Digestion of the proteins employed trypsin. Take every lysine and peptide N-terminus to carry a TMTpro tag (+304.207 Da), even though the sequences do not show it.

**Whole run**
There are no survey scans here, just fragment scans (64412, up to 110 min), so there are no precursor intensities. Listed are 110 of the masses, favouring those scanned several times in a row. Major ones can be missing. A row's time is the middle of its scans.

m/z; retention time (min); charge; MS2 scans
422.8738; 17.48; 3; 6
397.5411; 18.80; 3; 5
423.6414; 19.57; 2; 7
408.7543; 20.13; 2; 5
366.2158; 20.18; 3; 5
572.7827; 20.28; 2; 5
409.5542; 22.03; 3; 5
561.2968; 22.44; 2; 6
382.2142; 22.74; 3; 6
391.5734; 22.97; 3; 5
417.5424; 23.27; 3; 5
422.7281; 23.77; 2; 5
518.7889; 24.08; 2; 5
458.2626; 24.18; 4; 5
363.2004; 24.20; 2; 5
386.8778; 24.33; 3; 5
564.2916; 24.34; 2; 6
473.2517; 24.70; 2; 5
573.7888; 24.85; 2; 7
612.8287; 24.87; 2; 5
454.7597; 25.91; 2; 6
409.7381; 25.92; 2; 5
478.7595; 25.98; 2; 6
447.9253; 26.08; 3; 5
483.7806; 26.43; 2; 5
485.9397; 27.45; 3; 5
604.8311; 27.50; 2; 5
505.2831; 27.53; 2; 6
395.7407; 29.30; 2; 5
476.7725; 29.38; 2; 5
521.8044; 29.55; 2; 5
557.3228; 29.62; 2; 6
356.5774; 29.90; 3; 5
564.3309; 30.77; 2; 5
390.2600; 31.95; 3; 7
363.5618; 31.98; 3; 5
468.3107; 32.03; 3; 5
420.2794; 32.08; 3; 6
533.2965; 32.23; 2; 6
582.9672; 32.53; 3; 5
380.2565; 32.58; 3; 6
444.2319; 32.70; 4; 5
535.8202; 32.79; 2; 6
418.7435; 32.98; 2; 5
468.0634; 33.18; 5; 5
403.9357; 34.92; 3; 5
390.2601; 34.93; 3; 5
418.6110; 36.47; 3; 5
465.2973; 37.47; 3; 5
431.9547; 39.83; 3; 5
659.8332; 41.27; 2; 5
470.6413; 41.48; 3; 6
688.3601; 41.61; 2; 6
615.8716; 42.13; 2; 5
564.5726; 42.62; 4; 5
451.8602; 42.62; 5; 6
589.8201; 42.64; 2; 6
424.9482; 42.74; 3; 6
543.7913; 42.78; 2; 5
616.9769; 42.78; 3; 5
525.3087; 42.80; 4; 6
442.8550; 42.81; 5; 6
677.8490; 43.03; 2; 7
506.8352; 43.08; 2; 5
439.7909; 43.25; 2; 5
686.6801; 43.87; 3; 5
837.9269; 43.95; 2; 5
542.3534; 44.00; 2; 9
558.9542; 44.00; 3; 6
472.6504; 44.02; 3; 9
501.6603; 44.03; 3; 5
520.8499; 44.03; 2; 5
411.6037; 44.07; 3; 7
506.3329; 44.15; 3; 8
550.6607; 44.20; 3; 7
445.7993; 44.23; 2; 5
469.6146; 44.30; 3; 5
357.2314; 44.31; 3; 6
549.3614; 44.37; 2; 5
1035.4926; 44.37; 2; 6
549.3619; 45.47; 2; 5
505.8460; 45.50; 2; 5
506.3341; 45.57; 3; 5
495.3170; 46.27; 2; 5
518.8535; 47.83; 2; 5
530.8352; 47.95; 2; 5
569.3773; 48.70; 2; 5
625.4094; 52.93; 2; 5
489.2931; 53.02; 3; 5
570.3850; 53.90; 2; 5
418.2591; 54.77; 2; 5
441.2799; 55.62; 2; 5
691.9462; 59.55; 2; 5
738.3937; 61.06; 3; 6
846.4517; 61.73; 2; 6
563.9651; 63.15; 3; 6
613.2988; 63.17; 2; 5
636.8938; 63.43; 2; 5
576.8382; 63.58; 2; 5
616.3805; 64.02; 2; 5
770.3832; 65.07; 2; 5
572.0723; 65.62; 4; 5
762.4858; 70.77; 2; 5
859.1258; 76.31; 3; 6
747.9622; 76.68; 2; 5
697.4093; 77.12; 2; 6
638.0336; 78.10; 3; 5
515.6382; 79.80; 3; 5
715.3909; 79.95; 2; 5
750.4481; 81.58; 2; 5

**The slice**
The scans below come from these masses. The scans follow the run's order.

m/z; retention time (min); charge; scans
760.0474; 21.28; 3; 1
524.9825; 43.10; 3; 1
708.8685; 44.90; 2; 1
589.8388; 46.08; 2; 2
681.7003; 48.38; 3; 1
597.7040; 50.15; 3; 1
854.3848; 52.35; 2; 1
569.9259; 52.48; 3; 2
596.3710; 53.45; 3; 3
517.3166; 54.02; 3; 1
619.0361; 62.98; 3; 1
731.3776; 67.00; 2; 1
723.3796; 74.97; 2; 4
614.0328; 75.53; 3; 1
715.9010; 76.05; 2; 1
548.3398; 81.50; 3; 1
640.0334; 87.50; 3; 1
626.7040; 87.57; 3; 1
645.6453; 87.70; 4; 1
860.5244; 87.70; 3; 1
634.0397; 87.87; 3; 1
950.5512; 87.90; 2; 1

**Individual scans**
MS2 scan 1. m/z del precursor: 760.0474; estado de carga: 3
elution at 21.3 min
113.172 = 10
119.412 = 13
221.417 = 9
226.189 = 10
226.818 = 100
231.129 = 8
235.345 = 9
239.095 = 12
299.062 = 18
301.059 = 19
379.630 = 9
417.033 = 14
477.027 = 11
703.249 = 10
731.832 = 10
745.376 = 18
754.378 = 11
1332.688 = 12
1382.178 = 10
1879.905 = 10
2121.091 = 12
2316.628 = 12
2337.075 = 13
Proposed peptides: no reliable match

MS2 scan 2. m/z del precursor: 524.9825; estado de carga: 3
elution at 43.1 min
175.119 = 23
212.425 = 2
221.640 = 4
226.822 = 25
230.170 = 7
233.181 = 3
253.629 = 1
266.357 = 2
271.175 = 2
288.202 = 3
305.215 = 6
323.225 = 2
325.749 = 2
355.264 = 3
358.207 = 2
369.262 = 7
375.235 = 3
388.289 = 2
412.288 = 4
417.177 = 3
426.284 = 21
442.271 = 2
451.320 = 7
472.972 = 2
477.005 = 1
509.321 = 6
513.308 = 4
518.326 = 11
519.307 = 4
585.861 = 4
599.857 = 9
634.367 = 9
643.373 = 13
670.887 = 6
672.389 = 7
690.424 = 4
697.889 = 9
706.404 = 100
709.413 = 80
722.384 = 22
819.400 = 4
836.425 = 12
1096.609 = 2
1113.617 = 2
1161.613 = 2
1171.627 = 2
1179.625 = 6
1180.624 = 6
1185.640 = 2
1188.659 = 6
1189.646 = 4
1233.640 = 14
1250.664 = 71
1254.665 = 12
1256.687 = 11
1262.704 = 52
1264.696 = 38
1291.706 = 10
Proposed peptides: {"KNPSYSLR": 0.99}
Matched peaks: 175.119 y1, 271.175 y2-NH3, 288.202 y2, 305.215 whole tag, 358.207 y3-NH3, 369.262 b1²⁺, 375.235 y3, 426.284 b2²⁺, 509.321 b4-H2O²⁺, 518.326 b4²⁺, 519.307 parent-NH3³⁺, 599.857 b5²⁺, 634.367 b6-H2O²⁺, 643.373 b6²⁺, 722.384 y6, 819.400 y7-NH3, 836.425 y7

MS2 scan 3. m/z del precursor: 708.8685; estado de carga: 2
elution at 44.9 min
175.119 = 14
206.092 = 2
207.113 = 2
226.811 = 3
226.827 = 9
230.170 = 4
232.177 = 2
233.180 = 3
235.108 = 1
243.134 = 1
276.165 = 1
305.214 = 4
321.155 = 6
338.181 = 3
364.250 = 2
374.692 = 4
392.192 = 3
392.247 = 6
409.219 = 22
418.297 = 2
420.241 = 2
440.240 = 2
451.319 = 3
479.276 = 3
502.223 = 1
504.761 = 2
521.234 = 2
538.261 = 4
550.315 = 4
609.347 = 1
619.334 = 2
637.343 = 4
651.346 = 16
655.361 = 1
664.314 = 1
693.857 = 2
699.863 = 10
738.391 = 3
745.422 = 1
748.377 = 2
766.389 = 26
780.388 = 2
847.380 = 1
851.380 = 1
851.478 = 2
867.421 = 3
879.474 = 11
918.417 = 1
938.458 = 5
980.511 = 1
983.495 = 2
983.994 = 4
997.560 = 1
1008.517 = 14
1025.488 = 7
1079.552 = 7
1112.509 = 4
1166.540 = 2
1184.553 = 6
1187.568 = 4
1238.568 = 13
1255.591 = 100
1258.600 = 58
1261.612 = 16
Proposed peptides: {"SSASEIEAYR": 0.99}
Matched peaks: 175.119 y1, 305.214 whole tag, 321.155 y2-NH3, 338.181 y2, 364.250 a1, 392.192 y3-NH3, 392.247 b1, 409.219 y3, 479.276 b2, 521.234 y4-NH3, 538.261 y4, 550.315 b3, 619.334 b4-H2O, 637.343 b4, 651.346 y5, 699.863 parent-H2O²⁺, 738.391 a5, 748.377 b5-H2O, 766.389 b5, 780.388 y6, 851.478 a6, 867.421 y7, 879.474 b6, 938.458 y8, 1008.517 b7, 1025.488 y9, 1079.552 b8

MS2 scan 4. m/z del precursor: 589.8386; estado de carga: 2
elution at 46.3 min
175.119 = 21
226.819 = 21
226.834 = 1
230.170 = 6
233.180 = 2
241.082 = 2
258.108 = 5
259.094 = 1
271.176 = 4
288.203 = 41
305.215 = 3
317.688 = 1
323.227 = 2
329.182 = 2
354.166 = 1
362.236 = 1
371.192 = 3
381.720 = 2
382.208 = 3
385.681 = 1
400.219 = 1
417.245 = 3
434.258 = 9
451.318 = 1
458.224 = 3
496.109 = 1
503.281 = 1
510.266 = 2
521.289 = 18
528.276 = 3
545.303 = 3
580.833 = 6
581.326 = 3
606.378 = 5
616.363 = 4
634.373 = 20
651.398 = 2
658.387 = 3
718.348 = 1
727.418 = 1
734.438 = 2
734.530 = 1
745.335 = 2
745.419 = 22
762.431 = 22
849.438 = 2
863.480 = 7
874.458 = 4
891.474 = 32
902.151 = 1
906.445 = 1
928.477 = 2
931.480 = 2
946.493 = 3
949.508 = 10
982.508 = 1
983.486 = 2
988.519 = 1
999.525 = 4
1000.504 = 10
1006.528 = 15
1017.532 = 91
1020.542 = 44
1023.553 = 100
Proposed peptides: {"ESIQELR": 0.99}
Matched peaks: 175.119 y1, 271.176 y2-NH3, 288.203 y2, 305.215 whole tag, 329.182 int SIQ, 371.192 int IQE, 400.219 y3-NH3, 417.245 y3, 434.258 b1, 458.224 int SIQE, 503.281 b2-H2O, 521.289 b2, 528.276 y4-NH3, 545.303 y4, 580.833 parent-H2O²⁺, 581.326 parent-NH3²⁺, 606.378 a3, 616.363 b3-H2O, 634.373 b3, 658.387 y5, 734.438 a4, 745.419 y6, 762.431 b4, 863.480 a5, 891.474 b5

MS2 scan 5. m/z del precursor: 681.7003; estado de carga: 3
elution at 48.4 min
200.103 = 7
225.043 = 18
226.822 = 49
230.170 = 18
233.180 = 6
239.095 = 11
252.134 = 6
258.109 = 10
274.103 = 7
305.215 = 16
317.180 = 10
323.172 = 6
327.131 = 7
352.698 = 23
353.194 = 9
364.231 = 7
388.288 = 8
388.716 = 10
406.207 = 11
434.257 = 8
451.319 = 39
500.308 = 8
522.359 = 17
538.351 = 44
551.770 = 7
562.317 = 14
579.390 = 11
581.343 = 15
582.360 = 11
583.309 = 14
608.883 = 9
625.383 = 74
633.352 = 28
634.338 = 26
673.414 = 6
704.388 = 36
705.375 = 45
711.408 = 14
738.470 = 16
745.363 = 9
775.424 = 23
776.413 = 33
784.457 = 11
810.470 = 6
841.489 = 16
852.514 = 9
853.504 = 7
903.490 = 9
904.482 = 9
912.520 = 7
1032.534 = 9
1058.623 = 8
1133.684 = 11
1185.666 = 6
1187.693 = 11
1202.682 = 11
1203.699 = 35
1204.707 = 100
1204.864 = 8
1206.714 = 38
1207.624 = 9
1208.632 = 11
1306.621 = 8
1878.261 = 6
Proposed peptides: {"EQAAAQESAN(+0.98)LSSK": 0.85, "EQAAAQESANLSSK picked at isotope +1": 0.05}
Matched peaks, assuming the first: 274.103 int SAN(+0.98), 305.215 whole tag, 434.257 b1, 451.319 y1, 538.351 y2, 562.317 b2, 625.383 y3, 633.352 b3, 704.388 b4, 738.470 y4, 775.424 b5, 853.504 y5, 903.490 b6, 1032.534 b7

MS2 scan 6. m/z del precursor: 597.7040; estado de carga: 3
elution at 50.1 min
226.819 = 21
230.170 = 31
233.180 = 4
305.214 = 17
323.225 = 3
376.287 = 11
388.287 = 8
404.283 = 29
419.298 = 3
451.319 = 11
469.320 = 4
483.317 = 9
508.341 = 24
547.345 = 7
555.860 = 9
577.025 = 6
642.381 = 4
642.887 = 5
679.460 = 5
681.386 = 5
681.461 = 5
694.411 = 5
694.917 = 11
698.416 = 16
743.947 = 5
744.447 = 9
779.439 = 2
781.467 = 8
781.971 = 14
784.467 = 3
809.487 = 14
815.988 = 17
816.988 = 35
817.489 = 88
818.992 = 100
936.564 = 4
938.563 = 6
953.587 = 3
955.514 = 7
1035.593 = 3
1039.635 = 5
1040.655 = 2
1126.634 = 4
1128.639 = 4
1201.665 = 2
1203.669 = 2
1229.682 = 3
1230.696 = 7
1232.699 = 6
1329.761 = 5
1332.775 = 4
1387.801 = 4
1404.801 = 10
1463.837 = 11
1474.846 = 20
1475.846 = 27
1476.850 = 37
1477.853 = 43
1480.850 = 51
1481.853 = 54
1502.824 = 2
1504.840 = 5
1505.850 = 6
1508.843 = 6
Proposed peptides: {"VKEQW(+3.99)GK": 0.40, "other": 0.60}
Matched peaks: 305.214 whole tag, 376.287 a1, 404.283 b1, 451.319 y1, 483.317 b3²⁺, 508.341 y2, 547.345 b4²⁺, 642.381 b5²⁺, 642.887 b5²⁺ 13C, 681.386 y3-NH3, 694.411 y6²⁺, 698.416 y3, 955.514 y5

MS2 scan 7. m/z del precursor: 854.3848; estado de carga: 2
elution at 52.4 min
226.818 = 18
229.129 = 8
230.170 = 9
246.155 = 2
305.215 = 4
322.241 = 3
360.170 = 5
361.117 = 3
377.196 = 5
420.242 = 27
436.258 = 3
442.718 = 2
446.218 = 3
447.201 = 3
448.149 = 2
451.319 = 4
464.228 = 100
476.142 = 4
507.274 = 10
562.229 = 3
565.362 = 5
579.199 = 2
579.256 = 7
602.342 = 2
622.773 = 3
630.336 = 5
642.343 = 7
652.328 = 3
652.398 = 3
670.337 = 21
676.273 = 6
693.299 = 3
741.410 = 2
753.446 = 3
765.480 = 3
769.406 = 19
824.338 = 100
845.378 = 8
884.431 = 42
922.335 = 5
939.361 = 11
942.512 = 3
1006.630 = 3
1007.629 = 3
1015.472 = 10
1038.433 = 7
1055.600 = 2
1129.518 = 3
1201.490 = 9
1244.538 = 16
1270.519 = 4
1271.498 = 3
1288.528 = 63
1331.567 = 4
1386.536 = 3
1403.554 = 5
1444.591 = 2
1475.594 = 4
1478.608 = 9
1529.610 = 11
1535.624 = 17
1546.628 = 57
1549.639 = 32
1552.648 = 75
Proposed peptides: {"DSYVDMNDSMAR": 0.99}
Matched peaks: 229.129 y2-NH3, 246.155 y2, 305.215 whole tag, 360.170 y3-NH3, 361.117 int DMN, 377.196 y3, 420.242 b1, 446.218 y4-H2O, 447.201 y4-NH3, 448.149 int MNDS, 464.228 y4, 476.142 int DMND, 507.274 b2, 562.229 y5-NH3, 579.256 y5, 642.343 a3, 652.328 b3-H2O, 670.337 b3, 676.273 y6-NH3, 693.299 y6, 741.410 a4, 769.406 b4, 824.338 y7, 845.378 parent-H2O²⁺, 884.431 b5, 922.335 y8-NH3, 939.361 y8, 1015.472 b6, 1038.433 y9, 1129.518 b7, 1201.490 y10, 1244.538 b8, 1270.519 y11-H2O, 1271.498 y11-NH3, 1288.528 y11, 1331.567 b9, 1444.591 b10-H2O

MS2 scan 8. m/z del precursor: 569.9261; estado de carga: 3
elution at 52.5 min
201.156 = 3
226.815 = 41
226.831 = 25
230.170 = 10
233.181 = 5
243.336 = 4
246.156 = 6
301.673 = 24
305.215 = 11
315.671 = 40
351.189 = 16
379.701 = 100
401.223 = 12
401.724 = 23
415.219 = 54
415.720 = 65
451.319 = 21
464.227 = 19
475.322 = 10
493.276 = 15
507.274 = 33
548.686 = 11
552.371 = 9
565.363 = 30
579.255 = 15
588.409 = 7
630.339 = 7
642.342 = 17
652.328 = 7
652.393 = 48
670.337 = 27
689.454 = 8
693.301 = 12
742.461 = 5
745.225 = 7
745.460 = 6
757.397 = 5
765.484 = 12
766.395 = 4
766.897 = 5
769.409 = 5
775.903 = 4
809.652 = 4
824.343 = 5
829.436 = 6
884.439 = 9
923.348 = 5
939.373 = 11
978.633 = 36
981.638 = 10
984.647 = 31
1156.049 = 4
Same neutral mass as scan 7, in a different charge state and at about the same time. Shared peaks include scan 7's b4, b5, y2, y4, y5, y6, y7 and y8.
Proposed peptides: {"DSYVDMNDSMAR": 0.99}
Matched peaks: 246.156 y2, 305.215 whole tag, 464.227 y4, 507.274 b2, 579.255 y5, 642.342 a3, 652.328 b3-H2O, 670.337 b3, 693.301 y6, 769.409 b4, 824.343 y7, 884.439 b5, 939.373 y8
Likely co-fragmented peptide: MGHAGAIISGGK, 3+, precursor 569.67. Ions: 451.319 y1, 493.276 b2, 565.363 y3, 630.339 b3, 652.393 y4, 765.484 y5, 829.436 b6

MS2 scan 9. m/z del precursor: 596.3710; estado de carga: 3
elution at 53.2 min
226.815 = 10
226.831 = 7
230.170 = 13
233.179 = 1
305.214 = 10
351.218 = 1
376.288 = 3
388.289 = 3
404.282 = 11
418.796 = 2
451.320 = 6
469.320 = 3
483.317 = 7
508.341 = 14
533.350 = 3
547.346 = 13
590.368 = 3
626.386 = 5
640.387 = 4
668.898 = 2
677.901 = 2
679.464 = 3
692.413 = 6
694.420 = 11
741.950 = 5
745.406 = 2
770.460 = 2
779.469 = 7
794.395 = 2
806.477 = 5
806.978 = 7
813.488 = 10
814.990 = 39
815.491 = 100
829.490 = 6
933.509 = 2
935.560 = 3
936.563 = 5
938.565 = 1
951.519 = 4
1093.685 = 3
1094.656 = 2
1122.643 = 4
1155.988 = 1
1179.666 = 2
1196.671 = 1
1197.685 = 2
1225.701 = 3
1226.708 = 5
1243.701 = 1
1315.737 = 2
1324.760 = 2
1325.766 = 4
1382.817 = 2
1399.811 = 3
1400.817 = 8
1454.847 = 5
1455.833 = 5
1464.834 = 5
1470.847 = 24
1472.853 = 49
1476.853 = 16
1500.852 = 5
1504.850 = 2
Proposed peptides: {"VKEQWGK": 0.99}
Matched peaks: 305.214 whole tag, 376.288 a1, 404.282 b1, 418.796 b2²⁺, 451.320 y1, 483.317 b3²⁺, 508.341 y2, 547.346 b4²⁺, 590.368 parent-H2O³⁺, 640.387 b5²⁺, 668.898 b6²⁺, 692.413 y6²⁺, 694.420 y3, 933.509 y5-H2O, 951.519 y5, 1093.685 b4

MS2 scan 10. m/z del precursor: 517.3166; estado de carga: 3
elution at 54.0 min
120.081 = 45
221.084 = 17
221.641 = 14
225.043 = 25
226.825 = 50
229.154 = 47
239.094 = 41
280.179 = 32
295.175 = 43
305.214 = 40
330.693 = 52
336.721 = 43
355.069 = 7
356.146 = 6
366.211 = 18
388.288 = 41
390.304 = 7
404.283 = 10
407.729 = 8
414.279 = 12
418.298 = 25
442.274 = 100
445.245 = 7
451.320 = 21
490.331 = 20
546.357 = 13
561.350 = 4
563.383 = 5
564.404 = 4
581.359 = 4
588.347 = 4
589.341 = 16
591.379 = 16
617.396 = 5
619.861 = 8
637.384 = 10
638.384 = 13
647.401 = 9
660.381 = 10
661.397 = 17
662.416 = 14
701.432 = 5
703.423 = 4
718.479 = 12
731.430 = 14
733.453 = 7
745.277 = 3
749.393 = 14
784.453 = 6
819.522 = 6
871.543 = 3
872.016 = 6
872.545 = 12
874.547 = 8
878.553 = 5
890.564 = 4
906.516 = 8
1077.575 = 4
Proposed peptides: {"HFAATGKPL": 0.99}
Matched peaks: 120.081 imm. F, 221.641 b1²⁺, 229.154 y2, 295.175 b2²⁺, 305.214 whole tag, 330.693 b3²⁺, 366.211 b4²⁺, 407.729 b5-H2O²⁺, 414.279 a1, 442.274 b1, 445.245 b6²⁺, 490.331 int GK, 561.350 a2, 589.341 b2, 591.379 int TGK, 660.381 b3, 661.397 b7²⁺, 662.416 int ATGK, 718.479 y4, 819.522 y5, 872.545 y6-H2O, 890.564 y6

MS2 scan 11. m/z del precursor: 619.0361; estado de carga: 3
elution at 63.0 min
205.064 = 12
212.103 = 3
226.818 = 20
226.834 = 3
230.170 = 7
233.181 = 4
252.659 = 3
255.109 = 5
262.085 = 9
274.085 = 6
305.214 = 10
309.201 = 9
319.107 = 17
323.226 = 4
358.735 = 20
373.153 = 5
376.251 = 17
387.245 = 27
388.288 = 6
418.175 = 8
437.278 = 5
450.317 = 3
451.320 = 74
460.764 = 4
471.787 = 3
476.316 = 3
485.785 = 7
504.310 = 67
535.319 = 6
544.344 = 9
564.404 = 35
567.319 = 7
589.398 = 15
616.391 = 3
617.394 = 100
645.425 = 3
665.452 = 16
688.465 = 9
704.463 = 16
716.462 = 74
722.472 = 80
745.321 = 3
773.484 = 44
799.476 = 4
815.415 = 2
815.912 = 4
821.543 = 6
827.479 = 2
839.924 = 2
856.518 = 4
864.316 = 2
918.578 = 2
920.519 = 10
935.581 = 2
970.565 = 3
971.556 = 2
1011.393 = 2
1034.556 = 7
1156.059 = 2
Proposed peptides: {"AQIVGM(+15.99)NVGTLK": 0.99}
Matched peaks: 205.064 int GM(+15.99), 262.085 int M(+15.99)N, 305.214 whole tag, 319.107 int GM(+15.99)N, 376.251 b1, 418.175 int VGM(+15.99)N, 451.320 y1, 476.316 a2, 504.310 b2, 564.404 y2, 589.398 a3, 617.394 b3, 665.452 y3, 688.465 a4, 704.463 y4-H2O, 716.462 b4, 722.472 y4, 773.484 b5, 821.543 y5, 856.518 b6-CH4SO, 920.519 b6, 935.581 y6, 970.565 b7-CH4SO, 1034.556 b7

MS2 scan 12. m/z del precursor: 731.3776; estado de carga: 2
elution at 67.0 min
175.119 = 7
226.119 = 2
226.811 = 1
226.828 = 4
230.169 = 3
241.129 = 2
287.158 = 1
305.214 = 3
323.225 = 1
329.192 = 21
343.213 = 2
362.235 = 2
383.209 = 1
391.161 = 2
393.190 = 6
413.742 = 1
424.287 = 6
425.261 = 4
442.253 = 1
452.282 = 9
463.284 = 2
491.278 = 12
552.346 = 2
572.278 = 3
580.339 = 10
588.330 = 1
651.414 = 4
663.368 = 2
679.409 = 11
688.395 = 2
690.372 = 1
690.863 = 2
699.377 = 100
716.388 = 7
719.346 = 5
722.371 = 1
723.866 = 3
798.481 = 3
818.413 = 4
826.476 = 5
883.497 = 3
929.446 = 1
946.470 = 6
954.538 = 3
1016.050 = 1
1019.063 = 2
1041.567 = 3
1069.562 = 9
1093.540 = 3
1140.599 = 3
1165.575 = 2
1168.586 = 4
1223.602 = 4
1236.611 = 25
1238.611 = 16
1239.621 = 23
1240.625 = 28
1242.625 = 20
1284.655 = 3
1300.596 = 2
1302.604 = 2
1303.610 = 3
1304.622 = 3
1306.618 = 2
Proposed peptides: {"FQVFGADAM(+15.99)R": 0.99}
Matched peaks: 175.119 y1, 305.214 whole tag, 329.192 y3-CH4SO, 393.190 y3, 424.287 a1, 452.282 b1, 552.346 a2, 572.278 y6-CH4SO, 580.339 b2, 651.414 a3, 679.409 b3, 699.377 parent-CH4SO²⁺, 719.346 y7-CH4SO, 722.371 parent-H2O²⁺, 798.481 a4, 818.413 y8-CH4SO, 826.476 b4, 883.497 b5, 946.470 y9-CH4SO, 954.538 b6, 1041.567 a7, 1069.562 b7, 1140.599 b8

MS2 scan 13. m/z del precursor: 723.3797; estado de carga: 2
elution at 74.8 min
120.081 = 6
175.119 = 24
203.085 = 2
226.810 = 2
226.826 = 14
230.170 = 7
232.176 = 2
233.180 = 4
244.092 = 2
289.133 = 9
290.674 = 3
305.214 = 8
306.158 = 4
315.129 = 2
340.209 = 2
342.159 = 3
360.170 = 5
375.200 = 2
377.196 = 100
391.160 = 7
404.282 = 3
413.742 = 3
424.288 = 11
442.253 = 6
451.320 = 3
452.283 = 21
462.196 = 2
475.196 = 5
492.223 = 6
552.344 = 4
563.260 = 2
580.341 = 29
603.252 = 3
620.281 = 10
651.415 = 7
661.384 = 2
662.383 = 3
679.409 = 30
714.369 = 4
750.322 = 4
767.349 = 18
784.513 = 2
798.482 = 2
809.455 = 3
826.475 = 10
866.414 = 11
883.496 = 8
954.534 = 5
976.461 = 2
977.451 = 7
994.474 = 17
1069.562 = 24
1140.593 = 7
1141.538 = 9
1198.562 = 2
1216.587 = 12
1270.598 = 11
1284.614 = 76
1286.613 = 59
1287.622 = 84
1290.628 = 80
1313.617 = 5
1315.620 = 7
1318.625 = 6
Compared with scan 12, the neutral mass is about 16.00 Da lighter. Shared peaks include that scan's b2, b3, b4, b5, b6, b7, b8 and y1. Moved by the same mass: that scan's y3 to 377.196.
Proposed peptides: {"FQVFGADAMR": 0.99}
Matched peaks: 120.081 imm. F, 175.119 y1, 203.085 int AM, 244.092 int GAD, 289.133 y2-NH3, 305.214 whole tag, 306.158 y2, 315.129 int GADA, 360.170 y3-NH3, 375.200 int QVF, 377.196 y3, 391.160 int FGAD, 424.288 a1, 452.283 b1, 475.196 y4-NH3, 492.223 y4, 552.344 a2, 563.260 y5, 580.341 b2, 603.252 y6-NH3, 620.281 y6, 651.415 a3, 662.383 b3-NH3, 679.409 b3, 714.369 parent-H2O²⁺, 750.322 y7-NH3, 767.349 y7, 798.482 a4, 809.455 b4-NH3, 826.475 b4, 866.414 y8, 883.496 b5, 954.534 b6, 976.461 y9-H2O, 977.451 y9-NH3, 994.474 y9, 1069.562 b7, 1140.593 b8

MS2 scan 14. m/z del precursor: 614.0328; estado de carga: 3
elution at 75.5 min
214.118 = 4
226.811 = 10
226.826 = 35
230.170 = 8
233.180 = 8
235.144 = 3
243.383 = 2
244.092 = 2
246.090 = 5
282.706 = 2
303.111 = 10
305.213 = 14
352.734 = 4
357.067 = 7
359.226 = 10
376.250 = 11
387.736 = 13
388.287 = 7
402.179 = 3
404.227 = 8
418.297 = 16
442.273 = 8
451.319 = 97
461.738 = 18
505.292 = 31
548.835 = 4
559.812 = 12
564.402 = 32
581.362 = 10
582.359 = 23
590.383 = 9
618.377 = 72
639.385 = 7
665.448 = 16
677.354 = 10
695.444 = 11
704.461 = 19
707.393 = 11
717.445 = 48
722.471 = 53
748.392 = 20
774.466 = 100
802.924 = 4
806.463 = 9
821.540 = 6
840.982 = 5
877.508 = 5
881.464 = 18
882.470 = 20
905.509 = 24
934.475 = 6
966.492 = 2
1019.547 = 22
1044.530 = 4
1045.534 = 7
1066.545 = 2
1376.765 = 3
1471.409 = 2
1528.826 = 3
Compared with scan 11, the neutral mass is about 15.01 Da lighter. Recurring here: scan 11's b1, y1, y2, y3, y4 and y5. Shifted by that mass: scan 11's b6 to 905.509, b7 to 1019.547.
Proposed peptides: {"AQ(+0.98)IVGMNVGTLK": 0.99}
Matched peaks: 214.118 int NV, 246.090 int MN, 282.706 y2²⁺, 303.111 int GMN, 305.213 whole tag, 352.734 y4-H2O²⁺, 376.250 b1, 402.179 int VGMN, 451.319 y1, 505.292 b2, 564.402 y2, 590.383 a3, 618.377 b3, 665.448 y3, 704.461 y4-H2O, 717.445 b4, 722.471 y4, 774.466 b5, 821.540 y5, 877.508 a6, 905.509 b6, 1019.547 b7

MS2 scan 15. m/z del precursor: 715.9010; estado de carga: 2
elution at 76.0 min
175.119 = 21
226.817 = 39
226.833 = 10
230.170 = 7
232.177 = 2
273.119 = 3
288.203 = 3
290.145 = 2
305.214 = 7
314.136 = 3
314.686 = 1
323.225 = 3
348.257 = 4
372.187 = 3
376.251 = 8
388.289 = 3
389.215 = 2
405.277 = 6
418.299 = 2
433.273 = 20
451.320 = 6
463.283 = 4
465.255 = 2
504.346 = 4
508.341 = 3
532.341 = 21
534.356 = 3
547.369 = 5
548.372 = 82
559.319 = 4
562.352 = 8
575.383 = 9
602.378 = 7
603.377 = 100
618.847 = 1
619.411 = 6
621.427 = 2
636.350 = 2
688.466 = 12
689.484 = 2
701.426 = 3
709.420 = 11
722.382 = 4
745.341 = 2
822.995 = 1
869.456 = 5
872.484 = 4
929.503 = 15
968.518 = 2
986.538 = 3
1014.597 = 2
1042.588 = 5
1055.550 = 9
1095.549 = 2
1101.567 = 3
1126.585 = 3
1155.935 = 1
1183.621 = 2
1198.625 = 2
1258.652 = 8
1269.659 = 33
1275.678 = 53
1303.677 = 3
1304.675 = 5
Proposed peptides: {"ASVFYGIVDR": 0.99}
Matched peaks: 175.119 y1, 273.119 y2-NH3, 290.145 y2, 305.214 whole tag, 348.257 a1, 372.187 y3-NH3, 376.251 b1, 389.215 y3, 463.283 b2, 534.356 a3, 559.319 y5, 562.352 b3, 709.420 b4, 722.382 y6, 869.456 y7, 872.484 b5, 929.503 b6, 968.518 y8, 1014.597 a7, 1042.588 b7, 1055.550 y9

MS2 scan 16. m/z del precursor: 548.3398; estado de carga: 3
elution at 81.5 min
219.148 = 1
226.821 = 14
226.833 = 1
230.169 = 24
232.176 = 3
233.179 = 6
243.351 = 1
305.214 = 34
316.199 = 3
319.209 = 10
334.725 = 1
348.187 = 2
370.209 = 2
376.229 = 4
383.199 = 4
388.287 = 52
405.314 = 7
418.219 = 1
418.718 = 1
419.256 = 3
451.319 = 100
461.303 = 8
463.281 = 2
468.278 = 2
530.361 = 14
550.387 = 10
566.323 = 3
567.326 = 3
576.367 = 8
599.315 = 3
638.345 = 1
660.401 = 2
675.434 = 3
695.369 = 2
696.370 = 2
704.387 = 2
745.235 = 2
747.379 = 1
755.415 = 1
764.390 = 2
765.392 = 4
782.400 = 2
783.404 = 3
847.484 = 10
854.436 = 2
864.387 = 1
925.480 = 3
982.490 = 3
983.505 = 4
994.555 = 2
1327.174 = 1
Proposed peptides: {"ASLVGDFVVK": 0.85, "other": 0.15}
Matched peaks: 305.214 whole tag, 451.319 y1, 463.281 b2, 550.387 y2, 576.367 b3, 675.434 b4, 847.484 b6, 994.555 b7

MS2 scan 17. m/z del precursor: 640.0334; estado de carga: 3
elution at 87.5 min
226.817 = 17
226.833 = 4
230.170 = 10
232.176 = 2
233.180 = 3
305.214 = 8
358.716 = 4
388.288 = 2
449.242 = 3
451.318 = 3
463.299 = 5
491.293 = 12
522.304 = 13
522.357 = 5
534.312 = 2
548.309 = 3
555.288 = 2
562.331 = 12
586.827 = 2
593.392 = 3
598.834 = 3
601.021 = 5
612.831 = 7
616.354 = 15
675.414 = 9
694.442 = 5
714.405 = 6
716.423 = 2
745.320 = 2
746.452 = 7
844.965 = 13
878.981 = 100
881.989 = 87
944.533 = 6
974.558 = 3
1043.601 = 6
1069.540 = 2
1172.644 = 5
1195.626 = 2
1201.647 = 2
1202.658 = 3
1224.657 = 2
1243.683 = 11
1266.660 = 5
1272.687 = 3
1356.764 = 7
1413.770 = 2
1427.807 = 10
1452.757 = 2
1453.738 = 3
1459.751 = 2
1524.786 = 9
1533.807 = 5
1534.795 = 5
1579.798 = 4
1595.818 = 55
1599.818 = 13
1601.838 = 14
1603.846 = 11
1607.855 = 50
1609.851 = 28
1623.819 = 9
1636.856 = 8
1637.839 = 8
Proposed peptides: {"WALAEVVETAKA with a sodium ion in place of a proton (+21.982 Da) (unlocalised)": 0.90}
Matched peaks: 305.214 whole tag, 463.299 a1, 491.293 b1, 522.304 y7²⁺, 522.357 y2, 562.331 b2, 586.827 y8²⁺, 593.392 y3, 675.414 b3, 694.442 y4, 714.405 y11²⁺, 746.452 b4, 944.533 y6, 974.558 b6, 1043.601 y7, 1172.644 y8, 1224.657 b8, 1243.683 y9, 1356.764 y10, 1427.807 y11

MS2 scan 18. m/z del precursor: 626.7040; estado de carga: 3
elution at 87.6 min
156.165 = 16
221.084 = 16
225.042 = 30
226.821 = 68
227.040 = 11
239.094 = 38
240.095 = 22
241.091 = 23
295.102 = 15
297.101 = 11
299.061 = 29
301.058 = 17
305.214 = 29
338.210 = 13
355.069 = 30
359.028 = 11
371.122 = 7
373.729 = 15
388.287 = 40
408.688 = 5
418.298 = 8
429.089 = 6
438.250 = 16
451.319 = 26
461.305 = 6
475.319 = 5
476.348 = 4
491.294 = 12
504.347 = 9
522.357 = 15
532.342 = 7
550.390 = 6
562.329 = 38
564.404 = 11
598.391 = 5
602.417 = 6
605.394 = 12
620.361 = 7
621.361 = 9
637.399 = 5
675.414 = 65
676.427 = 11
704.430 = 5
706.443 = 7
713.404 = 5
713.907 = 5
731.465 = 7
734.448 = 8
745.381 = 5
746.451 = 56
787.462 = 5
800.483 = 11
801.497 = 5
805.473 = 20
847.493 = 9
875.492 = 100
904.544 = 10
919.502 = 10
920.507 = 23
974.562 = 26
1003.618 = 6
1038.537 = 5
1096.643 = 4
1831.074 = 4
Against scan 17, this peptide measures about 39.99 Da lighter. The peaks in common include that scan's b1, b2, b3, b4, b6 and y2. Shifted by that mass: that scan's y6 to 904.544, y7 to 1003.618.
Proposed peptides: {"WALAEVVET(-18.01)AKA": 0.80, "WALAEVVE(-18.01)TAKA": 0.10, "other": 0.10}
Matched peaks, assuming the first: 305.214 whole tag, 491.294 b1, 504.347 y2-H2O, 522.357 y2, 562.329 b2, 675.414 b3, 676.427 y4, 746.451 b4, 787.462 y5-H2O, 805.473 y5, 847.493 a5, 875.492 b5, 904.544 y6, 974.562 b6, 1003.618 y7

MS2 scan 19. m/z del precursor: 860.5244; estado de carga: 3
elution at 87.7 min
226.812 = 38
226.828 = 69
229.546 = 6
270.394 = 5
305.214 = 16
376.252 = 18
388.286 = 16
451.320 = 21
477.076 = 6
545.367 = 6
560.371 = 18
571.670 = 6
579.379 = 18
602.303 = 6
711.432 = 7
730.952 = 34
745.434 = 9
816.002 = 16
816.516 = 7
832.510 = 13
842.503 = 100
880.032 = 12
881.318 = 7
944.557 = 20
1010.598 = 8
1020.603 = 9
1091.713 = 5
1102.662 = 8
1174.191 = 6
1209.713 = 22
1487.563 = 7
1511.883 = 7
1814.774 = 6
Proposed peptides: {"ALAPKLEEVAQELGAK": 0.99}
Matched peaks: 305.214 whole tag, 376.252 b1, 451.320 y1, 545.367 b5²⁺, 560.371 b3, 579.379 y3, 730.952 b8²⁺, 816.002 b10²⁺, 880.032 b11²⁺, 944.557 b12²⁺, 1010.598 y13²⁺, 1020.603 y7, 1102.662 y15²⁺

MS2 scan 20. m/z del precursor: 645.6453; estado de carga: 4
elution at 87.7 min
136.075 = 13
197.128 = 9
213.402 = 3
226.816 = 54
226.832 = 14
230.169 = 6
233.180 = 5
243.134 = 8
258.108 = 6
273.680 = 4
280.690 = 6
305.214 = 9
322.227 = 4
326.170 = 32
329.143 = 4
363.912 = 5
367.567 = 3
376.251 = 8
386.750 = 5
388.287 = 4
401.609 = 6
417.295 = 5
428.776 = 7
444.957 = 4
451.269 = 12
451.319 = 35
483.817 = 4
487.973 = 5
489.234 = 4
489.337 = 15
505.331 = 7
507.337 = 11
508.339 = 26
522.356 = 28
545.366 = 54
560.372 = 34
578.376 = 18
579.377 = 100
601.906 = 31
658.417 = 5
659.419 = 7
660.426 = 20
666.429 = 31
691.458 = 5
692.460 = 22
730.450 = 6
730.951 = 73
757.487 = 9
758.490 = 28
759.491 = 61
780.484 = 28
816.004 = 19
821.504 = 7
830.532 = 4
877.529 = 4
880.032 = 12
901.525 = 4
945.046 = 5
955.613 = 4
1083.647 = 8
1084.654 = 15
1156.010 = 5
The same neutral mass as scan 19, at another charge and at about the same time. Shared peaks include that scan's b1, b3, b5²⁺, b8²⁺, b10²⁺, b11²⁺, y1 and y3.
Proposed peptides: {"ALAPKLEEVAQELGAK": 0.99}
Matched peaks: 243.134 int LE, 258.108 int QE, 305.214 whole tag, 329.143 int AQE, 376.251 b1, 451.319 y1, 489.337 b2, 505.331 y2-NH3, 522.356 y2, 545.366 b5²⁺, 560.372 b3, 579.377 y3, 601.906 b6²⁺, 666.429 b7²⁺, 692.460 y4, 730.951 b8²⁺, 780.484 b9²⁺, 816.004 b10²⁺, 821.504 y5, 880.032 b11²⁺, 901.525 int PKLEE

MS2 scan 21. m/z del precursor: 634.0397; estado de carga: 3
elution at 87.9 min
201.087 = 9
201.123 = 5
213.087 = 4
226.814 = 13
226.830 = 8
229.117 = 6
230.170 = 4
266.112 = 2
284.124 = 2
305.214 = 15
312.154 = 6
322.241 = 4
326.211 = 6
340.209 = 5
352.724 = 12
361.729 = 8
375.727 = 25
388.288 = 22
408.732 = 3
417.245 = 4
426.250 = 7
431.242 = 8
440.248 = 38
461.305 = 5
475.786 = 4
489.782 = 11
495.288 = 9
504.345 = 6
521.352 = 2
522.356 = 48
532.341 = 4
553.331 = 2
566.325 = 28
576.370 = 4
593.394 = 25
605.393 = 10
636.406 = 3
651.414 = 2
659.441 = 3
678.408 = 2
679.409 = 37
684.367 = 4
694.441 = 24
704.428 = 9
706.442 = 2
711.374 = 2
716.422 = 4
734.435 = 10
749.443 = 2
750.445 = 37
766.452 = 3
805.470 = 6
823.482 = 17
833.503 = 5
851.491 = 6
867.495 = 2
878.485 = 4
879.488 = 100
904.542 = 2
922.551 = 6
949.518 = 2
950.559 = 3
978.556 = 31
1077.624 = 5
Compared with scan 17, the neutral mass is about 17.98 Da lighter. Shared peaks include that scan's y2, y3 and y4.
Proposed peptides: {"W(+3.99)ALAEVVETAKA": 0.90}
Matched peaks: 201.087 int AE, 201.123 int EV-CO, 229.117 int EV, 305.214 whole tag, 495.288 b1, 504.345 y2-H2O, 522.356 y2, 566.325 b2, 576.370 y3-NH3, 593.394 y3, 605.393 int TAK, 651.414 a3, 679.409 b3, 694.441 y4, 734.435 int ETAK, 750.445 b4, 805.470 y5-H2O, 823.482 y5, 851.491 a5, 879.488 b5, 904.542 y6-H2O, 922.551 y6, 950.559 parent²⁺, 978.556 b6, 1077.624 b7

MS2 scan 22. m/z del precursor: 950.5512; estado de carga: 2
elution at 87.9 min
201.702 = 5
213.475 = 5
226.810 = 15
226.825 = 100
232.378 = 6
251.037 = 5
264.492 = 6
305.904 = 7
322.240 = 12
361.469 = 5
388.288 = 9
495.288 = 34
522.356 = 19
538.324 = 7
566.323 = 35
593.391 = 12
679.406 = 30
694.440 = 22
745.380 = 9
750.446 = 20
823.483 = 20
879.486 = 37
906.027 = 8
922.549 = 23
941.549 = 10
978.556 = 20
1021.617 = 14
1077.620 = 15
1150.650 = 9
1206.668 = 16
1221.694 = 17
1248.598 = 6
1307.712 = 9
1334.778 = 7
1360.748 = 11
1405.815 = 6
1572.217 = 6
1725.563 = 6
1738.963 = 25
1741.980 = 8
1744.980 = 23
Same neutral mass as scan 21, at another charge and at about the same time. Shared peaks include scan 21's b5, b6, b7, y2, y3, y4, y5 and y6.
Proposed peptides: {"W(+3.99)ALAEVVETAKA": 0.90}
Matched peaks: 495.288 b1, 522.356 y2, 538.324 a2, 566.323 b2, 593.391 y3, 679.406 b3, 694.440 y4, 750.446 b4, 823.483 y5, 879.486 b5, 906.027 b11²⁺, 922.549 y6, 941.549 parent-H2O²⁺, 978.556 b6, 1021.617 y7, 1077.620 b7, 1150.650 y8, 1206.668 b8, 1221.694 y9, 1307.712 b9, 1334.778 y10, 1360.748 b10-H2O, 1405.815 y11

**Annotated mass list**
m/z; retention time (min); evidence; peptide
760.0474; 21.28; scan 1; unknown
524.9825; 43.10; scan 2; KNPSYSLR
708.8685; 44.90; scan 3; SSASEIEAYR
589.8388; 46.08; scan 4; ESIQELR
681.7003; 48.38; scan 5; EQAAAQESAN(+0.98)LSSK (modification uncertain)
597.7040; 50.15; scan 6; VKEQW(+3.99)GK (only a guess)
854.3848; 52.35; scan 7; DSYVDMNDSMAR
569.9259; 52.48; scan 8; DSYVDMNDSMAR
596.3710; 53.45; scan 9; VKEQWGK
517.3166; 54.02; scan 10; HFAATGKPL
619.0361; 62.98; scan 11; AQIVGM(+15.99)NVGTLK
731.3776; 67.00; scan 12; FQVFGADAM(+15.99)R
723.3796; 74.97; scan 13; FQVFGADAMR
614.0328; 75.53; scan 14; AQ(+0.98)IVGMNVGTLK
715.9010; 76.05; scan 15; ASVFYGIVDR
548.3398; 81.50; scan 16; ASLVGDFVVK
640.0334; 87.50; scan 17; WALAEVVETAKA + a sodium ion in place of a proton (+21.982 Da) (site open)
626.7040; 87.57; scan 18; WALAEVVET(-18.01)AKA (site uncertain)
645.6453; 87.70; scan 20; ALAPKLEEVAQELGAK
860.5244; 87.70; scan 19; ALAPKLEEVAQELGAK
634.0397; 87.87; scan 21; W(+3.99)ALAEVVETAKA
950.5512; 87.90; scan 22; W(+3.99)ALAEVVETAKA